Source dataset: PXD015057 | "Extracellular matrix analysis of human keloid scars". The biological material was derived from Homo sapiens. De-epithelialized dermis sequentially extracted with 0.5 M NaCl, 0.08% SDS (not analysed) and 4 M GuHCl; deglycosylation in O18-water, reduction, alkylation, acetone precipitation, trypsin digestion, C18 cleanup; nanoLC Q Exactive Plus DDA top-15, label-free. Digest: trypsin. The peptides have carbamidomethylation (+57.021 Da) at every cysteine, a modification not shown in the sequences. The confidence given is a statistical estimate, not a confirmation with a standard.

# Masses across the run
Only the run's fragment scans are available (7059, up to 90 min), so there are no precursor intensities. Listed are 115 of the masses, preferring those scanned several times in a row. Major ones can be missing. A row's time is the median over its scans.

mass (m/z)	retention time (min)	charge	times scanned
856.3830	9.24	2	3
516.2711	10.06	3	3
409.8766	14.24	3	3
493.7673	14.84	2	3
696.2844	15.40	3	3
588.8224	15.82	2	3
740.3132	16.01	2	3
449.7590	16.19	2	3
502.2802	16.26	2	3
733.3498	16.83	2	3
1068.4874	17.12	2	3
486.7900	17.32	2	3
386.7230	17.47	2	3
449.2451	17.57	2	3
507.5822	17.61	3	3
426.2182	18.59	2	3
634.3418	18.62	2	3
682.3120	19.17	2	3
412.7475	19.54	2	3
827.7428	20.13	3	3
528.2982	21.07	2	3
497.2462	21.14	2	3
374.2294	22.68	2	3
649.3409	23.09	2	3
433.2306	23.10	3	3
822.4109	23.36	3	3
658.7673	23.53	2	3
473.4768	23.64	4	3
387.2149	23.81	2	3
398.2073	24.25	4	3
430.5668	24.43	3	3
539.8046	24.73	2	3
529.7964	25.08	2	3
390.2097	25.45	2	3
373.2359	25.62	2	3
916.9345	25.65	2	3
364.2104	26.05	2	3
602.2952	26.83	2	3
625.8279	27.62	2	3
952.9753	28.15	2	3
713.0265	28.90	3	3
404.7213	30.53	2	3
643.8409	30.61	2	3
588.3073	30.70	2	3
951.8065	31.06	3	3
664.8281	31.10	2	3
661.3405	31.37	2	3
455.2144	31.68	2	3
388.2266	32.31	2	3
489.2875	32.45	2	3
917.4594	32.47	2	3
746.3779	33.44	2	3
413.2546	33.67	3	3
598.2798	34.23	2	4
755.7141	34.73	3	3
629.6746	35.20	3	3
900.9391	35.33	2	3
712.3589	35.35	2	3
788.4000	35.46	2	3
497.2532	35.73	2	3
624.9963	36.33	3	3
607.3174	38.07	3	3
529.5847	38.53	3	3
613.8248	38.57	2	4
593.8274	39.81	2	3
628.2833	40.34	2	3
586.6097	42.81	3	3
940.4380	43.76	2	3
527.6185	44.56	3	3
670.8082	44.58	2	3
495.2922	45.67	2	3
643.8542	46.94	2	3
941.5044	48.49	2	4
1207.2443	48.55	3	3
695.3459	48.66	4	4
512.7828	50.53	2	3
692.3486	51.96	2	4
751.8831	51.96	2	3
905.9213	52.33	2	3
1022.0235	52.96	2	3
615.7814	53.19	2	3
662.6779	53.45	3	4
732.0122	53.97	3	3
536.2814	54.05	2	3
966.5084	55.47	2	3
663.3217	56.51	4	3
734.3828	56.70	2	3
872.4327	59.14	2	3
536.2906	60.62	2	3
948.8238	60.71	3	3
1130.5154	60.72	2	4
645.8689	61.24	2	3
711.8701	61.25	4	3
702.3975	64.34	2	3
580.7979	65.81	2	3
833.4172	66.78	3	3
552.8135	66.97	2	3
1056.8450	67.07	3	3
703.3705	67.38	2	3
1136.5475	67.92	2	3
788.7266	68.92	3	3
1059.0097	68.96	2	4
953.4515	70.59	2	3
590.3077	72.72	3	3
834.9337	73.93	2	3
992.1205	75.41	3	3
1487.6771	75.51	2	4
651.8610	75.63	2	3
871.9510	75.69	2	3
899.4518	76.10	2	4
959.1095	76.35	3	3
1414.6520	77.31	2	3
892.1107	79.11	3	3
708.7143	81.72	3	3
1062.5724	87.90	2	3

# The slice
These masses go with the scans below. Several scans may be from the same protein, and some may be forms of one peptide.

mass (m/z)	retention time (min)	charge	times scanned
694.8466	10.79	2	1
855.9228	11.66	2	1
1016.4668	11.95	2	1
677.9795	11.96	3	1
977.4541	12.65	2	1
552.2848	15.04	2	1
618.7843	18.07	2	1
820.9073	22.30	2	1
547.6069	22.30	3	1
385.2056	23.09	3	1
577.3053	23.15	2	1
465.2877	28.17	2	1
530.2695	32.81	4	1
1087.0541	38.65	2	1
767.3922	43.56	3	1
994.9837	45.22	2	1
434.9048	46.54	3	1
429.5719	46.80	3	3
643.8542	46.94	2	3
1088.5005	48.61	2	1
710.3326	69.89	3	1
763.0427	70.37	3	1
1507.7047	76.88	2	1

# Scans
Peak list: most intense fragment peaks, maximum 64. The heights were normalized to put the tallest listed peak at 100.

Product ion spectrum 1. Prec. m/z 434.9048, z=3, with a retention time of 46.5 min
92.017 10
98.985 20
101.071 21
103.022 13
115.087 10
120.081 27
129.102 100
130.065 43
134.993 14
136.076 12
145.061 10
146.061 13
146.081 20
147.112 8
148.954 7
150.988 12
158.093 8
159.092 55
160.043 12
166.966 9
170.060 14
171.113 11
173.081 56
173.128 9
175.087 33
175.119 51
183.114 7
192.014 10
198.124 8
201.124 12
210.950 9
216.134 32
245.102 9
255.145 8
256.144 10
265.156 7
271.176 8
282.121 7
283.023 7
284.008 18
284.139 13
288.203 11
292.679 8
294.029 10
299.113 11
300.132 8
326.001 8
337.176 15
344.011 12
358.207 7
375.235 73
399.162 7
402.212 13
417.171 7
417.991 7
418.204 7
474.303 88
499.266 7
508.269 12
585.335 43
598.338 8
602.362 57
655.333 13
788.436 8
Potential peptides:
1) SKWPW(+15.99)QVSLR [40%]
2) SKWP(+15.99)WQVSLR [25%]
3) SKW(+15.99)PWQVSLR [5%]
4) another sequence or form [30%]
The doubt is over which residue is modified.
Source protein: Tryptase alpha/beta-1 (TPSAB1, Q15661) (or a close relative), if the peptide is right
What each peak is, taking the likeliest candidate:
- 101.071: Q immonium
- 158.093: y1-17
- 159.092: W immonium
- 175.119: y1
- 198.124: b2-18
- 216.134: b2
- 271.176: y2-17
- 288.203: y2
- 292.679: y5-18^2+
- 358.207: y3-17
- 375.235: y3
- 402.212: b3
- 474.303: y4
- 499.266: b4
- 585.335: y5-17
- 602.362: y5

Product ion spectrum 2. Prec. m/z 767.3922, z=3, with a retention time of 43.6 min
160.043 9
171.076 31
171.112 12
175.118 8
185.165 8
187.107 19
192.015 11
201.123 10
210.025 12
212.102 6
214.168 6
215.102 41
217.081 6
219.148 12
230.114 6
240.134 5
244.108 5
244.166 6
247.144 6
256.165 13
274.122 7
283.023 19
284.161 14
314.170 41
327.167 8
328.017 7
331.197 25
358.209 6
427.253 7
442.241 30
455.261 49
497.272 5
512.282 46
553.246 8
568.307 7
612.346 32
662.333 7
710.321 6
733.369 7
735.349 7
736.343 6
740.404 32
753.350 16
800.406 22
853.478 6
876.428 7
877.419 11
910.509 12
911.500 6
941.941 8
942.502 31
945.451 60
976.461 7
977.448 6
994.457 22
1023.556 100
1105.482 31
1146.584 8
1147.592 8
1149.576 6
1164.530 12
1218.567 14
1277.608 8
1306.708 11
Potential peptides:
1) GVQGPQGEP(+15.99)GAP(+15.99)GLP(+15.99)GIQGLP(+15.99)GPR [35%]
2) another sequence or form [65%]
Source protein: Collagen alpha-1(XVI) chain (COL16A1, Q07092), if the peptide is right
What each peak is:
- 175.118: y1
- 284.161: internal P(+15.99)GL
- 442.241: y4
- 512.282: y10^2+
- 612.346: y6
- 740.404: y7
- 753.350: b8
- 910.509: y9
- 994.457: b11
- 1023.556: y10
- 1164.530: b13
- 1277.608: b14
- 1306.708: y13

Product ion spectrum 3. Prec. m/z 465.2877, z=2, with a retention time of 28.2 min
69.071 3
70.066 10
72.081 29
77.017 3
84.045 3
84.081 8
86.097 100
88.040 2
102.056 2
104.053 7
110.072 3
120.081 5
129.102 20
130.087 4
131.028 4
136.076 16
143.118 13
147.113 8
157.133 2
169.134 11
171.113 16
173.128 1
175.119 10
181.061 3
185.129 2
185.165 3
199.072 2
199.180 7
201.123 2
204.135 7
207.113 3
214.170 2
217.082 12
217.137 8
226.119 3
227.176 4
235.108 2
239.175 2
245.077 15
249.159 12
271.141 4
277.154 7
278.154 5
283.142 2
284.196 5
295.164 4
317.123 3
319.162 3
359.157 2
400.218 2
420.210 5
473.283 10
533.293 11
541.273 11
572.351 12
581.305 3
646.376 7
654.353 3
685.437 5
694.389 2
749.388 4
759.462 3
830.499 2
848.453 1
Potential peptides:
1) VAIIITDGK [90%]
2) IGILITDGK [5%]
The fragments do not clearly separate these candidates.
Source protein: Collagen alpha-1(XII) chain (COL12A1, Q99715)
What each peak is, taking the likeliest candidate:
- 72.081: V immonium
- 84.081: K-17 immonium
- 86.097: L/I immonium
- 88.040: D immonium
- 129.102: y1-18
- 130.087: y1-17
- 143.118: a2
- 147.113: y1
- 157.133: internal AI-28
- 171.113: b2
- 185.129: internal AI
- 199.072: internal TD-18
- 199.180: internal II-28
- 204.135: y2
- 217.082: internal TD
- 227.176: internal II
- 284.196: b3
- 319.162: y3
- 420.210: y4
- 533.293: y5
- 646.376: y6
- 759.462: y7
- 830.499: y8

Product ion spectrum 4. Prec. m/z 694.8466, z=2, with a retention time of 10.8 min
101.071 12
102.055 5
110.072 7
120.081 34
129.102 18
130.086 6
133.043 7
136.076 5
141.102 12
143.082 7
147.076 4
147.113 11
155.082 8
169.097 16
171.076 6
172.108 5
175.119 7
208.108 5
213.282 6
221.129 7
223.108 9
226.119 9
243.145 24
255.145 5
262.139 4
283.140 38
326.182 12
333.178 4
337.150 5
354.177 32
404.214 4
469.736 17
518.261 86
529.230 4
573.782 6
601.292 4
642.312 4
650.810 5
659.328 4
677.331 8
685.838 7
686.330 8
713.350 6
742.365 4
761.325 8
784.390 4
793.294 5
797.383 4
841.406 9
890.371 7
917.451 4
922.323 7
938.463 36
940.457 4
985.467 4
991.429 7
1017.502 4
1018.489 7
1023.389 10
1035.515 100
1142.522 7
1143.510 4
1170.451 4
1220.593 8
Potential peptides:
1) APGQPPGAALCHGR [99%]
Source protein: Integrin beta-like protein 1 (ITGBL1, O95965)
What each peak is:
- 101.071: Q immonium
- 110.072: H immonium
- 133.043: C(cam) immonium
- 141.102: a2
- 143.082: internal AA
- 155.082: internal PG
- 169.097: b2
- 175.119: y1
- 208.108: b3-18
- 226.119: b3
- 283.140: internal PGQ
- 326.182: a4
- 337.150: b4-17
- 354.177: b4
- 469.736: y9^2+
- 518.261: y10^2+
- 529.230: y4
- 573.782: y11-17^2+
- 642.312: y5
- 650.810: y13-17^2+
- 659.328: y13^2+
- 685.838: precursor-18^2+
- 686.330: precursor-17^2+
- 713.350: y6
- 784.390: y7
- 841.406: y8
- 938.463: y9
- 1018.489: y10-17
- 1035.515: y10
- 1220.593: y12

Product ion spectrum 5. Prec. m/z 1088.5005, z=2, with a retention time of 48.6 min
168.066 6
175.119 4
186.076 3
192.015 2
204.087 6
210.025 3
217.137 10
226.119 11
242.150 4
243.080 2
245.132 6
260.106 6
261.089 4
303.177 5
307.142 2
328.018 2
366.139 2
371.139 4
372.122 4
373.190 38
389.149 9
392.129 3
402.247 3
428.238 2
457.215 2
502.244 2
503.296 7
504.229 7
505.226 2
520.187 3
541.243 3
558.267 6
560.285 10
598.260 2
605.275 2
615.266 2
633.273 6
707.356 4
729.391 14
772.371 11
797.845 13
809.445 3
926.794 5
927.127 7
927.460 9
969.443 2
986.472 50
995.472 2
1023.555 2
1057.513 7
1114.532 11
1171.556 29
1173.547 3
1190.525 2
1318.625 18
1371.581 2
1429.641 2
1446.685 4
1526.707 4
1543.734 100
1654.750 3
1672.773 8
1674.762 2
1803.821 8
Potential peptides:
1) MIQMEPQFGGAPCPETVQR [99%]
Source protein: Spondin-1 (SPON1, Q9HCB6)
What each peak is:
- 175.119: y1
- 217.137: a2
- 226.119: internal PQ
- 242.150: internal IQ
- 243.080: internal ME-18
- 245.132: b2
- 260.106: internal QM
- 261.089: internal ME
- 303.177: y2
- 371.139: internal QME-18
- 373.190: b3
- 389.149: internal QME
- 402.247: y3
- 503.296: y4
- 504.229: b4
- 558.267: internal PQFGGA
- 605.275: a5
- 615.266: b5-18
- 633.273: b5
- 729.391: y6
- 772.371: y14^2+
- 969.443: y8-17
- 986.472: y8
- 1057.513: y9
- 1114.532: y10
- 1171.556: y11
- 1190.525: b11
- 1318.625: y12
- 1429.641: y13-17
- 1446.685: y13
- 1526.707: y14-17
- 1543.734: y14
- 1654.750: y15-18
- 1672.773: y15
- 1803.821: y16

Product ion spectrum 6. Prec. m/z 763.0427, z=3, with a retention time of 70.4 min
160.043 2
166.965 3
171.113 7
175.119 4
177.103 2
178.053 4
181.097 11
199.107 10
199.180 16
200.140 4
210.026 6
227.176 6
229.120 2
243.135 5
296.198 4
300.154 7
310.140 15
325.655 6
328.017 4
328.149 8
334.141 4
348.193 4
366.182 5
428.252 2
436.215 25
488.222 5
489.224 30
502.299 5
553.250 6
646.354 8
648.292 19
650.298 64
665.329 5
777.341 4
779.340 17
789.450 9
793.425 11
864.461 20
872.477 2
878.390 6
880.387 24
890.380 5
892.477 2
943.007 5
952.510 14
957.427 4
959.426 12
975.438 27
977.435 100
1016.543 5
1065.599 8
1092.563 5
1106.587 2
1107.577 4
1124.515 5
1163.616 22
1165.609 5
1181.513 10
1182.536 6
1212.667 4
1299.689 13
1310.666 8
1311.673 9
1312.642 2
Potential peptides:
1) AKLDAFFALEGFPTEPN(+0.98)SSSR isolated at M+2 [90%]
Source protein: Extracellular superoxide dismutase [Cu-Zn] (SOD3, P08294)
What each peak is:
- 175.119: y1
- 200.140: b2
- 296.198: b3-17
- 300.154: internal LDA
- 310.140: internal PTE-18
- 328.149: internal PTE
- 334.141: internal DAF
- 366.182: internal AFF
- 428.252: b4
- 436.215: y4
- 488.222: y9^2+
- 553.250: y10-17^2+
- 646.354: b6
- 648.292: y6
- 777.341: y7
- 793.425: b7
- 864.461: b8
- 878.390: y8
- 957.427: y9-18
- 975.438: y9
- 1106.587: b10
- 1163.616: b11
- 1310.666: b12
- 1311.673: b12 13C

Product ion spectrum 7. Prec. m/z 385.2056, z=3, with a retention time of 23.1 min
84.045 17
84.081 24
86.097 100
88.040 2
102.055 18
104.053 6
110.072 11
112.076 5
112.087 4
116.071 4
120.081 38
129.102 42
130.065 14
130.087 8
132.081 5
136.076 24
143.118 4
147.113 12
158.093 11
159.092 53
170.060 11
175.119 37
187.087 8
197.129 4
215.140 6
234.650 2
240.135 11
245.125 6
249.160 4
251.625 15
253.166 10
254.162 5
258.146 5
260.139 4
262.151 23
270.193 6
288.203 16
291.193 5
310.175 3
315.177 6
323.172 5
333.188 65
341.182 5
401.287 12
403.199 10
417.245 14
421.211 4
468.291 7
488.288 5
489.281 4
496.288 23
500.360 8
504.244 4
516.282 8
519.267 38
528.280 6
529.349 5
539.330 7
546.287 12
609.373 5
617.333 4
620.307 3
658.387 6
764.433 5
Potential peptides:
1) EKYLTWASR [99%]
Source protein: Immunoglobulin heavy constant alpha 1 (IGHA1, P01876) (or a close relative)
What each peak is:
- 84.045: E-18 immonium
- 84.081: K-17 immonium
- 86.097: L/I immonium
- 102.055: a1
- 112.087: R-17 immonium
- 136.076: Y immonium
- 158.093: y1-17
- 159.092: W immonium
- 175.119: y1
- 197.129: internal LT-18
- 215.140: internal LT
- 240.135: b2-18
- 245.125: y2-17
- 251.625: y4-17^2+
- 258.146: b2
- 260.139: y4^2+
- 262.151: y2
- 315.177: y3-18
- 333.188: y3
- 403.199: b3-18
- 421.211: b3
- 516.282: b4-18
- 519.267: y4
- 617.333: b5-18
- 620.307: y5

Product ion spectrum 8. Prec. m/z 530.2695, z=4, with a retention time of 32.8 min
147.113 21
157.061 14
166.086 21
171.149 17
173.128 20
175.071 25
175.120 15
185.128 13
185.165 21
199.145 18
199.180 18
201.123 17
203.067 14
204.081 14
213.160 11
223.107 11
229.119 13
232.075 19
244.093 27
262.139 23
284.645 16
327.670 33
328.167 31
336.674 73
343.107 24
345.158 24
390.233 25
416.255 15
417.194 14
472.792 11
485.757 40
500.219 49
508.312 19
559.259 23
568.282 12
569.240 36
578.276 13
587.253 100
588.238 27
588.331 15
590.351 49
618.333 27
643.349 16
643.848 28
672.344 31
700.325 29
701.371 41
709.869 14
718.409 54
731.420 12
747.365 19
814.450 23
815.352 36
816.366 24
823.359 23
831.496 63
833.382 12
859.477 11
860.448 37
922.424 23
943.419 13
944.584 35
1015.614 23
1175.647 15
Potential peptides:
1) GNRGDSIDQCALIQSIKDK [99%]
Source protein: Collagen alpha-3(VI) chain (COL6A3, P12111)
What each peak is:
- 147.113: y1
- 173.128: internal SI-28
- 175.071: internal DS-28
- 185.128: internal AL
- 201.123: internal SI
- 203.067: internal DS
- 204.081: internal CA-28
- 229.119: internal ID
- 232.075: internal CA
- 244.093: internal DQ
- 262.139: y2
- 328.167: b3
- 345.158: internal CAL
- 390.233: y3
- 416.255: y7^2+
- 472.792: y8^2+
- 500.219: b5
- 508.312: y9^2+
- 559.259: a6
- 569.240: b6-18
- 587.253: b6
- 588.331: y10^2+
- 590.351: y5
- 643.349: y11-18^2+
- 643.848: y11-17^2+
- 672.344: a7
- 700.325: b7
- 701.371: y6-17
- 709.869: y12^2+
- 718.409: y6
- 815.352: b8
- 831.496: y7
- 943.419: b9
- 944.584: y8
- 1015.614: y9
- 1175.647: y10

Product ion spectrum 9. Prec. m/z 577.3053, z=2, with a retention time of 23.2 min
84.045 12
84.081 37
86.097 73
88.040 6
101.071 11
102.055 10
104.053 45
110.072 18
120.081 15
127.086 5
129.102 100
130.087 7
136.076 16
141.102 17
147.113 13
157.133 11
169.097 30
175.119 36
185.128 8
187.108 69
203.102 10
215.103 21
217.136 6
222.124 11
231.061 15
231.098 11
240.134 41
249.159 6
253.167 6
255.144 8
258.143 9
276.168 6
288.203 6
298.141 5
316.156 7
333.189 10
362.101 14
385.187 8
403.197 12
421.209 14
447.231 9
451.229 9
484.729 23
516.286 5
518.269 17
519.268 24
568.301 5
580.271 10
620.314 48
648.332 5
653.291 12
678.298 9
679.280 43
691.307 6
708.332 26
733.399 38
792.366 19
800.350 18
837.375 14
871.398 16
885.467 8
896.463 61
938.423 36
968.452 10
Same neutral mass as scan 7, at another charge and at about the same time. Shared peaks include that scan's b2, b3, y1, y3, y4 and y5.
Potential peptides:
1) EKYLTWASR [99%]
Source protein: Immunoglobulin heavy constant alpha 1 (IGHA1, P01876) (or a close relative)
What each peak is:
- 84.045: E-18 immonium
- 84.081: K-17 immonium
- 86.097: L/I immonium
- 102.055: a1
- 136.076: Y immonium
- 175.119: y1
- 240.134: b2-18
- 258.143: b2
- 333.189: y3
- 403.197: b3-18
- 421.209: b3
- 516.286: b4-18
- 519.268: y4
- 568.301: precursor-18^2+
- 620.314: y5
- 733.399: y6
- 896.463: y7
Likely co-fragmented peptide: DVTEQEFER [z=2] - b2 215.103, y3 451.229, y4 580.271, y5 708.332, y6 837.375, y7 938.423

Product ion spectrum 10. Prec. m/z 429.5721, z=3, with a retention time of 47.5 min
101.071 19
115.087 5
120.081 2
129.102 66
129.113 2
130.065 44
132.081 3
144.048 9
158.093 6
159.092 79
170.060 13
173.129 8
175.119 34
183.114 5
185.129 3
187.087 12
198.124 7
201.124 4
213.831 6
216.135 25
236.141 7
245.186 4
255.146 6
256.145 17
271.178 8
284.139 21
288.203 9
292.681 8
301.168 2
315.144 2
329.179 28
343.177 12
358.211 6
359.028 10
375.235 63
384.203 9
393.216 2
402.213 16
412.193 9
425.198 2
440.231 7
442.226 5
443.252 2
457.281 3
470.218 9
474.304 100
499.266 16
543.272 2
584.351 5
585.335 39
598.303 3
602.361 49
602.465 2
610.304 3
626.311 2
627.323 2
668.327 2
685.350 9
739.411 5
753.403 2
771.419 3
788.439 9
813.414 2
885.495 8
Potential peptides:
1) SKWPWQVSLR [98%]
Source protein: Tryptase alpha/beta-1 (TPSAB1, Q15661) (or a close relative)
What each peak is:
- 101.071: Q immonium
- 129.113: R immonium
- 158.093: y1-17
- 159.092: W immonium
- 173.129: internal SL-28
- 175.119: y1
- 183.114: internal SL-18
- 198.124: b2-18
- 201.124: internal SL
- 216.135: b2
- 256.145: internal WP-28
- 271.178: y2-17
- 284.139: internal WP
- 288.203: y2
- 292.681: y5-18^2+
- 315.144: internal WQ
- 343.177: b5^2+
- 358.211: y3-17
- 375.235: y3
- 384.203: b3-18
- 402.213: b3
- 443.252: y7^2+
- 457.281: y4-17
- 470.218: internal WPW
- 474.304: y4
- 499.266: b4
- 584.351: y5-18
- 585.335: y5-17
- 598.303: internal PWQVS
- 602.361: y5
- 685.350: b5
- 771.419: y6-17
- 788.439: y6
- 885.495: y7

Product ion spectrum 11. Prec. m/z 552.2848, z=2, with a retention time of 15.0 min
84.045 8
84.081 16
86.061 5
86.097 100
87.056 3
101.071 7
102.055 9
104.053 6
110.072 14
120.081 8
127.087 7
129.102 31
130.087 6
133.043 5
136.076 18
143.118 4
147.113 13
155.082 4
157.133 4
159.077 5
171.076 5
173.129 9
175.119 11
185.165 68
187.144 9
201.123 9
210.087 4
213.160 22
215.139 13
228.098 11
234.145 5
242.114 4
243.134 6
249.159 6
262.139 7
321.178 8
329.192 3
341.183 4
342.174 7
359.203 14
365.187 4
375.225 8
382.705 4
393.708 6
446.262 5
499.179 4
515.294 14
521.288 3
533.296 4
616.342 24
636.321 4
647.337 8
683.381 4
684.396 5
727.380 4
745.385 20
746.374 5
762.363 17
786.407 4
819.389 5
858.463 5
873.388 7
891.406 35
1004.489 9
Potential peptides:
1) VLEDNSALDK [99%]
Source protein: Dipeptidyl peptidase 4 (DPP4, P27487)
What each peak is:
- 84.045: E-18 immonium
- 84.081: K-17 immonium
- 86.097: L/I immonium
- 87.056: N immonium
- 102.055: E immonium
- 129.102: y1-18
- 130.087: y1-17
- 147.113: y1
- 159.077: internal SA
- 185.165: a2
- 213.160: b2
- 215.139: internal LE-28
- 243.134: internal LE
- 262.139: y2
- 375.225: y3
- 446.262: y4
- 533.296: y5
- 647.337: y6
- 762.363: y7
- 873.388: y8-18
- 891.406: y8
- 1004.489: y9

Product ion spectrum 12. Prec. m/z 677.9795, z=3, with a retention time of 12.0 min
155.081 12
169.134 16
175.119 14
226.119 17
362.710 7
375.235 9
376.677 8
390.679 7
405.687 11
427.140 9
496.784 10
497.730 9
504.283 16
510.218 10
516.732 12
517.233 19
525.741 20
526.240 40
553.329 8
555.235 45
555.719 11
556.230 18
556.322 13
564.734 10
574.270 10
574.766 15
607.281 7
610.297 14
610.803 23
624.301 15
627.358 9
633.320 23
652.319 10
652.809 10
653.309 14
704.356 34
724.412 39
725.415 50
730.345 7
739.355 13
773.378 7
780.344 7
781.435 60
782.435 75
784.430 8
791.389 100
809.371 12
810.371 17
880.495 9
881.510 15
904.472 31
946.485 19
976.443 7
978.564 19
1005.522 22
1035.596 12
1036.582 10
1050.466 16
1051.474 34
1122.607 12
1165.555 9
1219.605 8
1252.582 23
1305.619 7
Potential peptides:
1) KCEHPQSCTLSAEESIR [99%]
Source protein: Integrin beta-like protein 1 (ITGBL1, O95965)
What each peak is:
- 175.119: y1
- 375.235: y3
- 390.679: b6^2+
- 427.140: internal CEH
- 504.283: y4
- 555.235: b4
- 555.719: b9-18^2+
- 564.734: b9^2+
- 574.270: y10-18^2+
- 574.766: y10-17^2+
- 633.320: y5
- 704.356: y6
- 730.345: y13-18^2+
- 739.355: y13^2+
- 773.378: y7-18
- 780.344: b6
- 791.389: y7
- 904.472: y8
- 1005.522: y9
- 1165.555: y10
- 1252.582: y11

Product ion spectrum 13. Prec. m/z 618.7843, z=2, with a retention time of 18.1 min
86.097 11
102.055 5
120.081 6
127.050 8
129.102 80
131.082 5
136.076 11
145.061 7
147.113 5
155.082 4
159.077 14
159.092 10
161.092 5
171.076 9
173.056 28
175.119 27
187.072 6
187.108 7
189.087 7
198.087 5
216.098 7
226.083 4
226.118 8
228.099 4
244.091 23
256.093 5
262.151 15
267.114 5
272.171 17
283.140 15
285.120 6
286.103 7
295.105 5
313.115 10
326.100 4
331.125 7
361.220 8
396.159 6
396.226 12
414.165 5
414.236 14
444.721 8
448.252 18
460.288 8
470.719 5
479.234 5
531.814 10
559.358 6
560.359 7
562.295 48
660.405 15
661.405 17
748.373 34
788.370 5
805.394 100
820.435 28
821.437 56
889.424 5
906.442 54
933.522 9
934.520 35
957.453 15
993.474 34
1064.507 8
Potential peptides:
1) GDASTGWNSVSR [99%]
Source protein: Collagen triple helix repeat-containing protein 1 (CTHRC1, Q96CG8)
What each peak is:
- 131.082: internal AS-28
- 145.061: a2
- 159.077: internal AS
- 159.092: W immonium
- 161.092: internal ST-28
- 171.076: internal ST-18
- 173.056: b2
- 175.119: y1
- 187.072: internal DA
- 187.108: internal SV
- 189.087: internal ST
- 216.098: a3
- 226.083: b3-18
- 244.091: b3
- 262.151: y2
- 313.115: b4-18
- 331.125: b4
- 361.220: y3
- 414.165: b5-18
- 444.721: y8-18^2+
- 448.252: y4
- 562.295: y5
- 748.373: y6
- 788.370: y7-17
- 805.394: y7
- 889.424: y8-17
- 906.442: y8
- 993.474: y9
- 1064.507: y10

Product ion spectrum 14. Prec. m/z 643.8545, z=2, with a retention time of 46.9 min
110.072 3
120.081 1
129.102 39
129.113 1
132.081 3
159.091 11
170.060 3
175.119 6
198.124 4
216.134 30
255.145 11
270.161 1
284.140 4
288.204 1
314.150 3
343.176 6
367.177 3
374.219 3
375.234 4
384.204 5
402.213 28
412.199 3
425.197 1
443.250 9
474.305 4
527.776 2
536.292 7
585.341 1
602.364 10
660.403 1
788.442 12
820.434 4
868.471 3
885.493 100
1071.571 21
The same neutral mass as scan 10, at another charge. Shared peaks include scan 10's y1, y2, y3, y4, y5, y6, y7 and y7^2+.
Potential peptides:
1) SKWPWQVSLR [99%]
Source protein: Tryptase alpha/beta-1 (TPSAB1, Q15661) (or a close relative)
What each peak is:
- 129.113: R immonium
- 159.091: W immonium
- 175.119: y1
- 198.124: b2-18
- 216.134: b2
- 284.140: internal WP
- 288.204: y2
- 343.176: b5^2+
- 374.219: a3
- 375.234: y3
- 384.204: b3-18
- 402.213: b3
- 412.199: internal PWQ
- 443.250: y7^2+
- 474.305: y4
- 527.776: y8-17^2+
- 536.292: y8^2+
- 585.341: y5-17
- 602.364: y5
- 788.442: y6
- 868.471: y7-17
- 885.493: y7
- 1071.571: y8

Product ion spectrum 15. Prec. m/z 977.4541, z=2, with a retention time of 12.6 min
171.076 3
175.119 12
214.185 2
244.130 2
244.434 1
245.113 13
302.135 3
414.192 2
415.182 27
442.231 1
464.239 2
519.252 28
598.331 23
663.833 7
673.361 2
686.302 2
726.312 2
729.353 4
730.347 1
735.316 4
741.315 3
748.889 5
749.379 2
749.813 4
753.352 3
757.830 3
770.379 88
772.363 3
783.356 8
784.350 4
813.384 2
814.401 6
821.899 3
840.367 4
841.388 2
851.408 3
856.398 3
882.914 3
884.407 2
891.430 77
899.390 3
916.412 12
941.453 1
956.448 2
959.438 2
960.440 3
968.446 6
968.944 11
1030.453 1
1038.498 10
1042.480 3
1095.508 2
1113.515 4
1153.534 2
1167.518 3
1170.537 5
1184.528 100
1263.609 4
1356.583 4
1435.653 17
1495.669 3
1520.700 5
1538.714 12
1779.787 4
Potential peptides:
1) GDVGIRGDPGNPGQDSQER [98%]
Source protein: Collagen alpha-3(VI) chain (COL6A3, P12111)
What each peak is:
- 175.119: y1
- 244.130: a3
- 442.231: b5
- 519.252: y4
- 598.331: b6
- 753.352: b8-17
- 770.379: b8
- 813.384: y15^2+
- 882.914: y17-17^2+
- 891.430: y17^2+
- 899.390: y8-17
- 916.412: y8
- 968.446: precursor-18^2+
- 968.944: precursor-17^2+
- 1030.453: y9
- 1038.498: b11
- 1184.528: y11
- 1356.583: y13
- 1435.653: b15
- 1779.787: b18

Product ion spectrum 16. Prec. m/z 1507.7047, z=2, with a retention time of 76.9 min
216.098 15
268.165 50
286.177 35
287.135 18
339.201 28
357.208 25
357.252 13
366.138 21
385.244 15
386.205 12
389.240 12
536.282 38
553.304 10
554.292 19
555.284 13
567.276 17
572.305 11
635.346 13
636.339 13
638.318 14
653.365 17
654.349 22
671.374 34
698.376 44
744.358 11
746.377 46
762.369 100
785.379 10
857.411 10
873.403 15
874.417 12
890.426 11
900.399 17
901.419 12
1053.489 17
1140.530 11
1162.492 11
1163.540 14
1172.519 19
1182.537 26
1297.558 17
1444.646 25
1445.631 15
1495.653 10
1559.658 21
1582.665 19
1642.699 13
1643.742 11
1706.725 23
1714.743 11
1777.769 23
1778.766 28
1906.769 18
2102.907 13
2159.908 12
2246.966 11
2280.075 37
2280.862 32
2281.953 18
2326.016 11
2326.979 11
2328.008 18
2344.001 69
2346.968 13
Potential peptides:
1) VSVVANTPSGPVEAFDFDEYQPEM(+15.99)LEK [99%]
Source protein: Collagen alpha-3(VI) chain (COL6A3, P12111)
What each peak is:
- 216.098: internal NT
- 268.165: b3-18
- 286.177: b3
- 287.135: internal ANT
- 357.252: a4
- 385.244: b4
- 386.205: internal VANT
- 389.240: y3
- 536.282: y4
- 553.304: b6-17
- 567.276: internal PSGPVE
- 653.365: b7-18
- 654.349: b7-17
- 671.374: b7
- 698.376: y6-64
- 744.358: y6-18
- 762.369: y6
- 873.403: y7-17
- 890.426: y7
- 1053.489: y8
- 1172.519: y20^2+
- 1182.537: y9
- 1297.558: y10
- 1444.646: y11
- 1495.653: y12-64
- 1559.658: y12
- 1706.725: y13
- 1777.769: y14
- 1778.766: y14 13C
- 2102.907: y17
- 2246.966: y19
- 2326.016: y20-18
- 2326.979: y20-17
- 2344.001: y20

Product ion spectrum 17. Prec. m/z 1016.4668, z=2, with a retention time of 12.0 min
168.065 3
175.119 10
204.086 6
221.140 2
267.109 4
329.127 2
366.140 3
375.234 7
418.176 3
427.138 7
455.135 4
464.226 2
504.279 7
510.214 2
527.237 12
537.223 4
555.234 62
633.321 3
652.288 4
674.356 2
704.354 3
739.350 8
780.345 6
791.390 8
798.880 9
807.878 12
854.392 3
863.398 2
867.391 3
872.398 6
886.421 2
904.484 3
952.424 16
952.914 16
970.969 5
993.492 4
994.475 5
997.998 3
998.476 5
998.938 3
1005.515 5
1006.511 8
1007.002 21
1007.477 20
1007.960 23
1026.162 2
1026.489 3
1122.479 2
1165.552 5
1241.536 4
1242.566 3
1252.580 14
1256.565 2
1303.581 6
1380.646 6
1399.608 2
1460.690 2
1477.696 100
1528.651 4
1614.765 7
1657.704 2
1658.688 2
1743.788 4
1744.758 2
Same neutral mass as scan 12, in a different charge state and at about the same time. Recurring here: that scan's y5, y6, y7, y8, y9, y10, y11 and y13^2+.
Potential peptides:
1) KCEHPQSCTLSAEESIR [99%]
Source protein: Integrin beta-like protein 1 (ITGBL1, O95965)
What each peak is:
- 175.119: y1
- 267.109: internal EH
- 375.234: y3
- 418.176: b3
- 427.138: internal CEH
- 504.279: y4
- 527.237: a4
- 537.223: b4-18
- 555.234: b4
- 633.321: y5
- 652.288: b5
- 704.354: y6
- 739.350: y13^2+
- 780.345: b6
- 791.390: y7
- 798.880: y14-18^2+
- 807.878: y14^2+
- 863.398: y15-18^2+
- 867.391: b7
- 872.398: y15^2+
- 904.484: y8
- 952.424: y16^2+
- 1005.515: y9
- 1007.477: precursor-18^2+
- 1007.960: precursor-17^2+
- 1165.552: y10
- 1241.536: b10
- 1252.580: y11
- 1380.646: y12
- 1399.608: b12
- 1460.690: y13-17
- 1477.696: y13
- 1528.651: b13
- 1614.765: y14
- 1657.704: b14
- 1743.788: y15

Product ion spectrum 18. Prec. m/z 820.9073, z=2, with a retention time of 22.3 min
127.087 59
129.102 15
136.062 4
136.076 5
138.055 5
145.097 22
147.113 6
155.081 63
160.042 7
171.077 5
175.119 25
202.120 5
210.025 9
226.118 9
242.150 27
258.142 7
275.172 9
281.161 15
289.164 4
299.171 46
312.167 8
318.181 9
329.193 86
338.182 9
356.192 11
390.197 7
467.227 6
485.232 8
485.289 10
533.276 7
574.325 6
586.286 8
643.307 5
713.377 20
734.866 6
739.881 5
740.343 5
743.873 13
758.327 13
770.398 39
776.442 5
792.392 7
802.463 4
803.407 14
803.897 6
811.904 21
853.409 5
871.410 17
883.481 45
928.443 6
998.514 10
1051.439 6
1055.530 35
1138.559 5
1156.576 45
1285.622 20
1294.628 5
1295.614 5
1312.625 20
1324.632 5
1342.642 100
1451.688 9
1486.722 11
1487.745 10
Potential peptides:
1) GP(+15.99)KGETGDLGPMGVPGR [99%]
Source protein: Collagen alpha-3(VI) chain (COL6A3, P12111)
What each peak is:
- 127.087: internal GP-28
- 155.081: internal GP
- 171.077: b2
- 175.119: y1
- 242.150: internal P(+15.99)K
- 281.161: b3-18
- 299.171: b3
- 312.167: y3-17
- 329.193: y3
- 338.182: b4-18
- 356.192: b4
- 467.227: b5-18
- 485.232: b5
- 485.289: y5
- 586.286: b6
- 643.307: b7
- 713.377: y7
- 758.327: b8
- 770.398: y8
- 792.392: y16^2+
- 811.904: precursor-18^2+
- 853.409: b9-18
- 871.410: b9
- 883.481: y9
- 928.443: b10
- 998.514: y10
- 1055.530: y11
- 1138.559: y12-18
- 1156.576: y12
- 1285.622: y13
- 1312.625: b14
- 1324.632: y14-18
- 1342.642: y14

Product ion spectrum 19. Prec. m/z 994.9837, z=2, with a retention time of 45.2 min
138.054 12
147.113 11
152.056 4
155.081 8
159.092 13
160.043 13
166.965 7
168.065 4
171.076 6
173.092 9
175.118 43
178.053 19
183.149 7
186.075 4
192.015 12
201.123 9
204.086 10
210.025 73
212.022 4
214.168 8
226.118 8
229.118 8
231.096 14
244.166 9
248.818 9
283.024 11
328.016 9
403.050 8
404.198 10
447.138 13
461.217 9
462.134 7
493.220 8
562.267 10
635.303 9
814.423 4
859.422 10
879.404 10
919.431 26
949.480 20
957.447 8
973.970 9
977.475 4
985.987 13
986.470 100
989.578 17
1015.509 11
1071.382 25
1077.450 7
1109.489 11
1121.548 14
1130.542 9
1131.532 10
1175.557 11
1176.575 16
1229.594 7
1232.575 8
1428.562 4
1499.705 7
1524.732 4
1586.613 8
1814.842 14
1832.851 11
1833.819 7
Potential peptides:
1) RLACCVVGVCGPGLWER [99%]
Source protein: Extracellular superoxide dismutase [Cu-Zn] (SOD3, P08294)
What each peak is:
- 159.092: W immonium
- 175.118: y1
- 814.423: y7
- 859.422: b7
- 985.987: precursor-18^2+
- 986.470: precursor-17^2+
- 1015.509: b9
- 1130.542: y10
- 1175.557: b10
- 1229.594: y11
- 1232.575: b11
- 1499.705: b14
- 1814.842: b16
- 1832.851: y16

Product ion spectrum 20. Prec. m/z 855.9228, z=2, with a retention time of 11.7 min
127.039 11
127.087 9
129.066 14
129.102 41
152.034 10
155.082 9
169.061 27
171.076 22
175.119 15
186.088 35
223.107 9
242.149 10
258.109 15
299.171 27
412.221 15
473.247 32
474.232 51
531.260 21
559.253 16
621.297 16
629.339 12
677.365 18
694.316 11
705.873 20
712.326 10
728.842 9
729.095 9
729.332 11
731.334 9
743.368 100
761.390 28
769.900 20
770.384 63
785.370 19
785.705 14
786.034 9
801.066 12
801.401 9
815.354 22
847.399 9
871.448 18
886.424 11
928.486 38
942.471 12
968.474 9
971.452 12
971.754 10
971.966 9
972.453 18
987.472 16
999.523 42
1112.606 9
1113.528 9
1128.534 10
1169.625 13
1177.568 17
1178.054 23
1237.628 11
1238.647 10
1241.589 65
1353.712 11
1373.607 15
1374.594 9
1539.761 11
Potential peptides:
1) GDQGPSGLAGKP(+15.99)GVP(+15.99)GER [70%]
2) another sequence or form [30%]
Source protein: Collagen alpha-2(VIII) chain (COL8A2, P25067), if the peptide is right
What each peak is:
- 175.119: y1
- 242.149: internal GLA
- 299.171: internal GKP(+15.99)
- 474.232: y4
- 677.365: y14^2+
- 694.316: b8-18
- 705.873: y15^2+
- 712.326: b8
- 743.368: y7
- 761.390: y16-17^2+
- 769.900: y16^2+
- 928.486: y9
- 968.474: b11
- 999.523: y10
- 1112.606: y11
- 1169.625: y12
- 1237.628: b14
- 1238.647: y13-18
- 1353.712: y14

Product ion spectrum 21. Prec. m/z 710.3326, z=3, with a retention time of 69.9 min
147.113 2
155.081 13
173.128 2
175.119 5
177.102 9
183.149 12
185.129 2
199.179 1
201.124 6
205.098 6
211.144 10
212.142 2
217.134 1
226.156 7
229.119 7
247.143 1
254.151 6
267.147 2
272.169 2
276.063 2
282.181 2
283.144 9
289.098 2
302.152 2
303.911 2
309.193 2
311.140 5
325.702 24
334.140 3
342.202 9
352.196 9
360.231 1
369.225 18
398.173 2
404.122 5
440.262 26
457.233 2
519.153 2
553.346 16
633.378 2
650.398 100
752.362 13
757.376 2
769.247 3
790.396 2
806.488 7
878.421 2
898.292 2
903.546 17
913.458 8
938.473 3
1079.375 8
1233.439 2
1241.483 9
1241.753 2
Potential peptides:
1) YFSYDCGADFPGVPLAPPR [99%]
Source protein: Laminin subunit beta-2 (LAMB2, P55268)
What each peak is:
- 155.081: internal PG
- 175.119: y1
- 183.149: internal PL-28
- 185.129: internal LA
- 211.144: internal PL
- 254.151: internal PGV
- 272.169: y2
- 276.063: internal DC
- 282.181: internal PLA
- 283.144: a2
- 289.098: internal CGA
- 302.152: internal FPG
- 311.140: b2
- 325.702: y6^2+
- 334.140: internal ADF
- 352.196: y3-17
- 369.225: y3
- 398.173: b3
- 404.122: internal DCGA
- 440.262: y4
- 553.346: y5
- 633.378: y6-17
- 650.398: y6
- 806.488: y8
- 903.546: y9
- 1079.375: b9

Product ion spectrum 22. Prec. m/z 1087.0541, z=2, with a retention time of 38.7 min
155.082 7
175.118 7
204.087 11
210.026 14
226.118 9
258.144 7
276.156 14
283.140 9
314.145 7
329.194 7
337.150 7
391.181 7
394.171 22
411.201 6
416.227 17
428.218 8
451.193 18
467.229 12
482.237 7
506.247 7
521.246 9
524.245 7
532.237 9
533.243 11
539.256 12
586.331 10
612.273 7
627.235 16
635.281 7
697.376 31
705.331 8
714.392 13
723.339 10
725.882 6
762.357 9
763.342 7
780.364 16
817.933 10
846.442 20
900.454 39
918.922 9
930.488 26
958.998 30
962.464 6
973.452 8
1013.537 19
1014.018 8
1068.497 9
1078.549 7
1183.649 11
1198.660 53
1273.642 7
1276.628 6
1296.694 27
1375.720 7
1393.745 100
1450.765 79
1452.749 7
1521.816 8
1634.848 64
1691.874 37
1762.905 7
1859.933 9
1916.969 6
Potential peptides:
1) GAQGPAGP(+15.99)AGPP(+15.99)GLIGEQGISGPR [90%]
Source protein: Collagen alpha-3(VI) chain (COL6A3, P12111)
What each peak is:
- 155.082: internal GP
- 175.118: y1
- 226.118: internal GPA
- 258.144: internal GIS
- 283.140: internal QGP
- 314.145: b4
- 329.194: y3
- 394.171: b5-17
- 411.201: b5
- 416.227: y4
- 482.237: b6
- 521.246: b7-18
- 539.256: b7
- 586.331: y6
- 635.281: b8-17
- 697.376: y14^2+
- 705.331: b9-18
- 714.392: y7
- 723.339: b9
- 725.882: y15^2+
- 762.357: b10-18
- 763.342: b10-17
- 780.364: b10
- 817.933: y17^2+
- 846.442: y18^2+
- 900.454: y9
- 930.488: y20^2+
- 958.998: y21^2+
- 973.452: b12-17
- 1013.537: y10
- 1014.018: y22-18^2+
- 1078.549: precursor-17^2+
- 1183.649: y12
- 1273.642: b15
- 1296.694: y13
- 1375.720: y14-18
- 1393.745: y14
- 1450.765: y15
- 1521.816: y16
- 1634.848: y17
- 1691.874: y18
- 1762.905: y19
- 1859.933: y20
- 1916.969: y21

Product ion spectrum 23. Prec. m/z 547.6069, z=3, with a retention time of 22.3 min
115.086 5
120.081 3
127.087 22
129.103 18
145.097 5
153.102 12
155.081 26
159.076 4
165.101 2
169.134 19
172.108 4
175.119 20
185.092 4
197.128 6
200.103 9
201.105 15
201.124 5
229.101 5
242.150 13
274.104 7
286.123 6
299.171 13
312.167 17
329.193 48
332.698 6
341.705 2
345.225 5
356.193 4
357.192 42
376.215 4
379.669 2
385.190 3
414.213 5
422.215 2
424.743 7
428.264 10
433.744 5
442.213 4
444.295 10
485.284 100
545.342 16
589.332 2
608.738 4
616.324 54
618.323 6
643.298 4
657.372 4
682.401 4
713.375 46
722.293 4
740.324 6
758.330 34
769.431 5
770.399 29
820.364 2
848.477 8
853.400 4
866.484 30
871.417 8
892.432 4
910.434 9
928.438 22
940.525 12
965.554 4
The same neutral mass as scan 18, at another charge and at about the same time. Shared peaks include scan 18's b8, b9, b10, y1, y3, y5, y7 and y8.
Potential peptides:
1) GP(+15.99)KGETGDLGPMGVPGR [55%]
2) another sequence or form [45%]
Source protein: Collagen alpha-3(VI) chain (COL6A3, P12111), if the peptide is right
What each peak is:
- 127.087: internal GP-28
- 155.081: internal GP
- 159.076: internal TG
- 165.101: y3^2+
- 169.134: internal VP-28
- 175.119: y1
- 197.128: internal VP
- 201.105: internal PM-28
- 229.101: internal PM
- 242.150: internal P(+15.99)K
- 274.104: internal TGD
- 286.123: internal GPM
- 299.171: b3
- 312.167: y3-17
- 329.193: y3
- 356.193: b4
- 357.192: y7^2+
- 379.669: b8^2+
- 385.190: internal PMGV
- 428.264: y4
- 485.284: y5
- 616.324: y6
- 643.298: b7
- 713.375: y7
- 740.324: b8-18
- 758.330: b8
- 770.399: y8
- 853.400: b9-18
- 871.417: b9
- 910.434: b10-18
- 928.438: b10

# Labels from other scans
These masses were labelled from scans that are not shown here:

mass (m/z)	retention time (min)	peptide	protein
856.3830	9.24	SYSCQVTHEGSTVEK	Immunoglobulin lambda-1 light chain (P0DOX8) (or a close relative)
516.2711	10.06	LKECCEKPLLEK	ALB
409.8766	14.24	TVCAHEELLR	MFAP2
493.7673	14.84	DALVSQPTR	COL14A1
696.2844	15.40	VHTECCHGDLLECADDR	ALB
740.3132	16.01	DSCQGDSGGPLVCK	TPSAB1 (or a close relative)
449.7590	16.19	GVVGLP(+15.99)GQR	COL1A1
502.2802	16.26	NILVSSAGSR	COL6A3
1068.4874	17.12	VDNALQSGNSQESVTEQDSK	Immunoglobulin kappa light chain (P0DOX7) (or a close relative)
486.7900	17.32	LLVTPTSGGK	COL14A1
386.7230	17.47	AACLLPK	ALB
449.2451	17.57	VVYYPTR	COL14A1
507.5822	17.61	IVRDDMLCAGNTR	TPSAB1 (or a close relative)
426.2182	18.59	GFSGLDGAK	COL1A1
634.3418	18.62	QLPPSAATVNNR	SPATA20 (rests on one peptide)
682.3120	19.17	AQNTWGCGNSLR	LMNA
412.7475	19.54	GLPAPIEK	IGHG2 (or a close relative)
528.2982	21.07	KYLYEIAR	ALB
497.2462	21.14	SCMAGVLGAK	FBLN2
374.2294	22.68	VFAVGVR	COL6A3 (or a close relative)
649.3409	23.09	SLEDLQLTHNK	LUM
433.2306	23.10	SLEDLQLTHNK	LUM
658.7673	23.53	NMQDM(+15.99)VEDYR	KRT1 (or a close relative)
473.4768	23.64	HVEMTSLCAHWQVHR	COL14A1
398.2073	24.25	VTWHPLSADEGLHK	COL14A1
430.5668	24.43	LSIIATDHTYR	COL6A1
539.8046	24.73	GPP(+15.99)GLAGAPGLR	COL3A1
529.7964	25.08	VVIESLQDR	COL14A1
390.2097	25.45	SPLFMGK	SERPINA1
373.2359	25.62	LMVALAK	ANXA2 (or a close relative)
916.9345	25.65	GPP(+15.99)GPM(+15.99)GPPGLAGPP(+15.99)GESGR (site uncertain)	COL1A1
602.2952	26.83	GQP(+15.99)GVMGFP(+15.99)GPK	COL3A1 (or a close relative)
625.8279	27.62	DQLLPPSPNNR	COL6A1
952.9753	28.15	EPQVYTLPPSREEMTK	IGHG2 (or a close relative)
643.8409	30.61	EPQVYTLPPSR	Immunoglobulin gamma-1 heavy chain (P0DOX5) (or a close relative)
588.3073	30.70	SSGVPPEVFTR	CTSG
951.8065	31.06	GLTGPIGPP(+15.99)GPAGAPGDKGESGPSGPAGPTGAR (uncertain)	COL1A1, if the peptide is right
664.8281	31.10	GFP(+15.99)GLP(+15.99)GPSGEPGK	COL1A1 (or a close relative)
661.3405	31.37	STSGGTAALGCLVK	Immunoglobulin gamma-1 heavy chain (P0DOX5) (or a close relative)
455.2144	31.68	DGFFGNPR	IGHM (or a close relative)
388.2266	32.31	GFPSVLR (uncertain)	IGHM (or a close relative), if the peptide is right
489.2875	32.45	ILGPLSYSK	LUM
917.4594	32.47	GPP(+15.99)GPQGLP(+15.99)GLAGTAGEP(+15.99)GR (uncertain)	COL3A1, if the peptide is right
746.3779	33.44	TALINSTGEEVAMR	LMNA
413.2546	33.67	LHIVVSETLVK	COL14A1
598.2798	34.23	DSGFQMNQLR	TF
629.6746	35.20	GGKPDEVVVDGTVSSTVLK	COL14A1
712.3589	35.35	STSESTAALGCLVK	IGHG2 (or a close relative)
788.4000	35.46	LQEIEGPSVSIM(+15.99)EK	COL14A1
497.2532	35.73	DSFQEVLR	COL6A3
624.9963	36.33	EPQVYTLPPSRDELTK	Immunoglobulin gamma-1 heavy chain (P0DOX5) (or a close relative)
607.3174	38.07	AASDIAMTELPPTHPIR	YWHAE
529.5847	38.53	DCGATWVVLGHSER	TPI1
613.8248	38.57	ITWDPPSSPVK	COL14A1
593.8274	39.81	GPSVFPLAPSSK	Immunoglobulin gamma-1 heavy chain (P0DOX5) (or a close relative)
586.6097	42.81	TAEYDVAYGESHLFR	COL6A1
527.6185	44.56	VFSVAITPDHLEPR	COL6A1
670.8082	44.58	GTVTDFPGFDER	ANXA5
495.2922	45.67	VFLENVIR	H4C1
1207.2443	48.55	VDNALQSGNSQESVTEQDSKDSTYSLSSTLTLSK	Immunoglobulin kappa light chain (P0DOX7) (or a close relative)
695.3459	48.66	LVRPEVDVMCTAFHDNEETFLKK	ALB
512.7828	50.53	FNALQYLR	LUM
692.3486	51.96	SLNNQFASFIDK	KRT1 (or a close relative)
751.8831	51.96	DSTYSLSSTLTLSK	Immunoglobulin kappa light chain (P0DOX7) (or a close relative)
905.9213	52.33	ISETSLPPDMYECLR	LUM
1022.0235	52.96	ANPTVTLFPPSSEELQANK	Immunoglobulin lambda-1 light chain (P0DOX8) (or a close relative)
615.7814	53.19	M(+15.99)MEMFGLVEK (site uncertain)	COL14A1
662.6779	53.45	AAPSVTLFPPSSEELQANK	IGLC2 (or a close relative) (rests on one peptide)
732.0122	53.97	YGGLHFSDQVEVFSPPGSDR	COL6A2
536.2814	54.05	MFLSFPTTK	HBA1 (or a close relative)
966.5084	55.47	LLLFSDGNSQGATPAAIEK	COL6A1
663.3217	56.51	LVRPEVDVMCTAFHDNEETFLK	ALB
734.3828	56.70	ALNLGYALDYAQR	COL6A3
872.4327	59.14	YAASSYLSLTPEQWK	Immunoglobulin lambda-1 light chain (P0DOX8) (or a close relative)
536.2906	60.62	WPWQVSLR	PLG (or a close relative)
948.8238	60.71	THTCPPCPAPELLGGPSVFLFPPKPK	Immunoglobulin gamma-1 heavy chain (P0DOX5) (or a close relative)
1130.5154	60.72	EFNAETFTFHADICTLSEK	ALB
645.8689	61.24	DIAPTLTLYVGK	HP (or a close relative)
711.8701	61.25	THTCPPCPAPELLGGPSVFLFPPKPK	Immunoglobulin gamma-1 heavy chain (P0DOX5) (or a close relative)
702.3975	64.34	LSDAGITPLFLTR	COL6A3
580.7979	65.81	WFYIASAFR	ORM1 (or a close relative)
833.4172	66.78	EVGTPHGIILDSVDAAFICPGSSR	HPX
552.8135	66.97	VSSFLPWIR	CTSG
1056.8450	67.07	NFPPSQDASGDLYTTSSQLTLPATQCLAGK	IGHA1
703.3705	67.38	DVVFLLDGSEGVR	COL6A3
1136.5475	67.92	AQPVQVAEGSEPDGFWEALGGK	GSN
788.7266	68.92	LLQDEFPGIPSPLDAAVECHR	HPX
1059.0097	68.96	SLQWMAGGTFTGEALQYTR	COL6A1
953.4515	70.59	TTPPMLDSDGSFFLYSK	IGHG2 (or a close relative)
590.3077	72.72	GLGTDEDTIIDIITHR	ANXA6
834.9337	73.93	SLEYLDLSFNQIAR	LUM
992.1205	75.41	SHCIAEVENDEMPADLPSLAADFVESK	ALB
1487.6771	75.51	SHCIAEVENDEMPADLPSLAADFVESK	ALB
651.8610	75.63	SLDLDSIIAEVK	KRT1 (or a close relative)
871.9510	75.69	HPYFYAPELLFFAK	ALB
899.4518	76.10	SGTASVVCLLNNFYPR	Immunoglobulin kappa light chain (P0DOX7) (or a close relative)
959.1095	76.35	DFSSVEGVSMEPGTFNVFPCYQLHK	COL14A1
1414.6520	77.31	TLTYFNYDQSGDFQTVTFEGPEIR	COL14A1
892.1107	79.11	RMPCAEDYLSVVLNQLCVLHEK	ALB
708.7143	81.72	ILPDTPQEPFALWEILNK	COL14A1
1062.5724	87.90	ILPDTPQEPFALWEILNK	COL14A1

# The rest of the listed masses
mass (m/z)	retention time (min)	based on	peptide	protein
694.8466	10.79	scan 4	APGQPPGAALCHGR	ITGBL1
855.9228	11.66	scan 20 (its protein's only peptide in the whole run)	GDQGPSGLAGKP(+15.99)GVP(+15.99)GER (uncertain)	COL8A2, if the peptide is right (rests on one peptide)
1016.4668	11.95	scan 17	KCEHPQSCTLSAEESIR	ITGBL1
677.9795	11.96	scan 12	KCEHPQSCTLSAEESIR	ITGBL1
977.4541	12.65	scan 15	GDVGIRGDPGNPGQDSQER	COL6A3
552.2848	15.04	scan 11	VLEDNSALDK	DPP4
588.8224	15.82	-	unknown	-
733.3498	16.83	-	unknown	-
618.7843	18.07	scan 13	GDASTGWNSVSR	CTHRC1
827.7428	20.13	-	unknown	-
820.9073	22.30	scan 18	GP(+15.99)KGETGDLGPMGVPGR	COL6A3
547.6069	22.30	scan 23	GP(+15.99)KGETGDLGPMGVPGR (uncertain)	COL6A3, if the peptide is right
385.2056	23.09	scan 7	EKYLTWASR	IGHA1 (or a close relative)
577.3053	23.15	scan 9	EKYLTWASR	IGHA1 (or a close relative)
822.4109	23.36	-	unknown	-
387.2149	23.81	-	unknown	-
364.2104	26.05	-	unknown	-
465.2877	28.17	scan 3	VAIIITDGK	COL12A1
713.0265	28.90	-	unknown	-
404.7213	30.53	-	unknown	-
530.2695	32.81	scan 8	GNRGDSIDQCALIQSIKDK	COL6A3
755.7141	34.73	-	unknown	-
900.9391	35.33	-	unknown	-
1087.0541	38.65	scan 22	GAQGPAGP(+15.99)AGPP(+15.99)GLIGEQGISGPR	COL6A3
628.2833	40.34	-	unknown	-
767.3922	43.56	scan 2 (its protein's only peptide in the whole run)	GVQGPQGEP(+15.99)GAP(+15.99)GLP(+15.99)GIQGLP(+15.99)GPR (only a guess)	COL16A1, if the peptide is right (rests on one peptide)
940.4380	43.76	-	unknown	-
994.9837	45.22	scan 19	RLACCVVGVCGPGLWER	SOD3
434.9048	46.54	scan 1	SKWPW(+15.99)QVSLR (only a guess)	TPSAB1 (or a close relative), if the peptide is right
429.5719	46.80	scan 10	SKWPWQVSLR	TPSAB1 (or a close relative)
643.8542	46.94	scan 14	SKWPWQVSLR	TPSAB1 (or a close relative)
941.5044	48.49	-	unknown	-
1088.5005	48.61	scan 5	MIQMEPQFGGAPCPETVQR	SPON1
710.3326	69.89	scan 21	YFSYDCGADFPGVPLAPPR	LAMB2
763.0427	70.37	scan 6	AKLDAFFALEGFPTEPN(+0.98)SSSR isolated at M+2	SOD3
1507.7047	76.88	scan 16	VSVVANTPSGPVEAFDFDEYQPEM(+15.99)LEK	COL6A3

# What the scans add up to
- Scans 4, 12 and 17: 2 peptides of Integrin beta-like protein 1 (ITGBL1, O95965). These scans cover residues 53-66 and 309-325 of its 494 residues.
- Scans 6 and 19: 2 peptides of Extracellular superoxide dismutase [Cu-Zn] (SOD3, P08294). These scans cover residues 91-111 and 204-220 of its 240 residues.
- Scans 8, 15, 16, 18 and 22: 5 peptides of Collagen alpha-3(VI) chain (COL6A3, P12111). These scans cover residues 1887-1913, 2149-2184, 2228-2251 and 2368-2386 of its 3177 residues. Scan 23 may belong here too.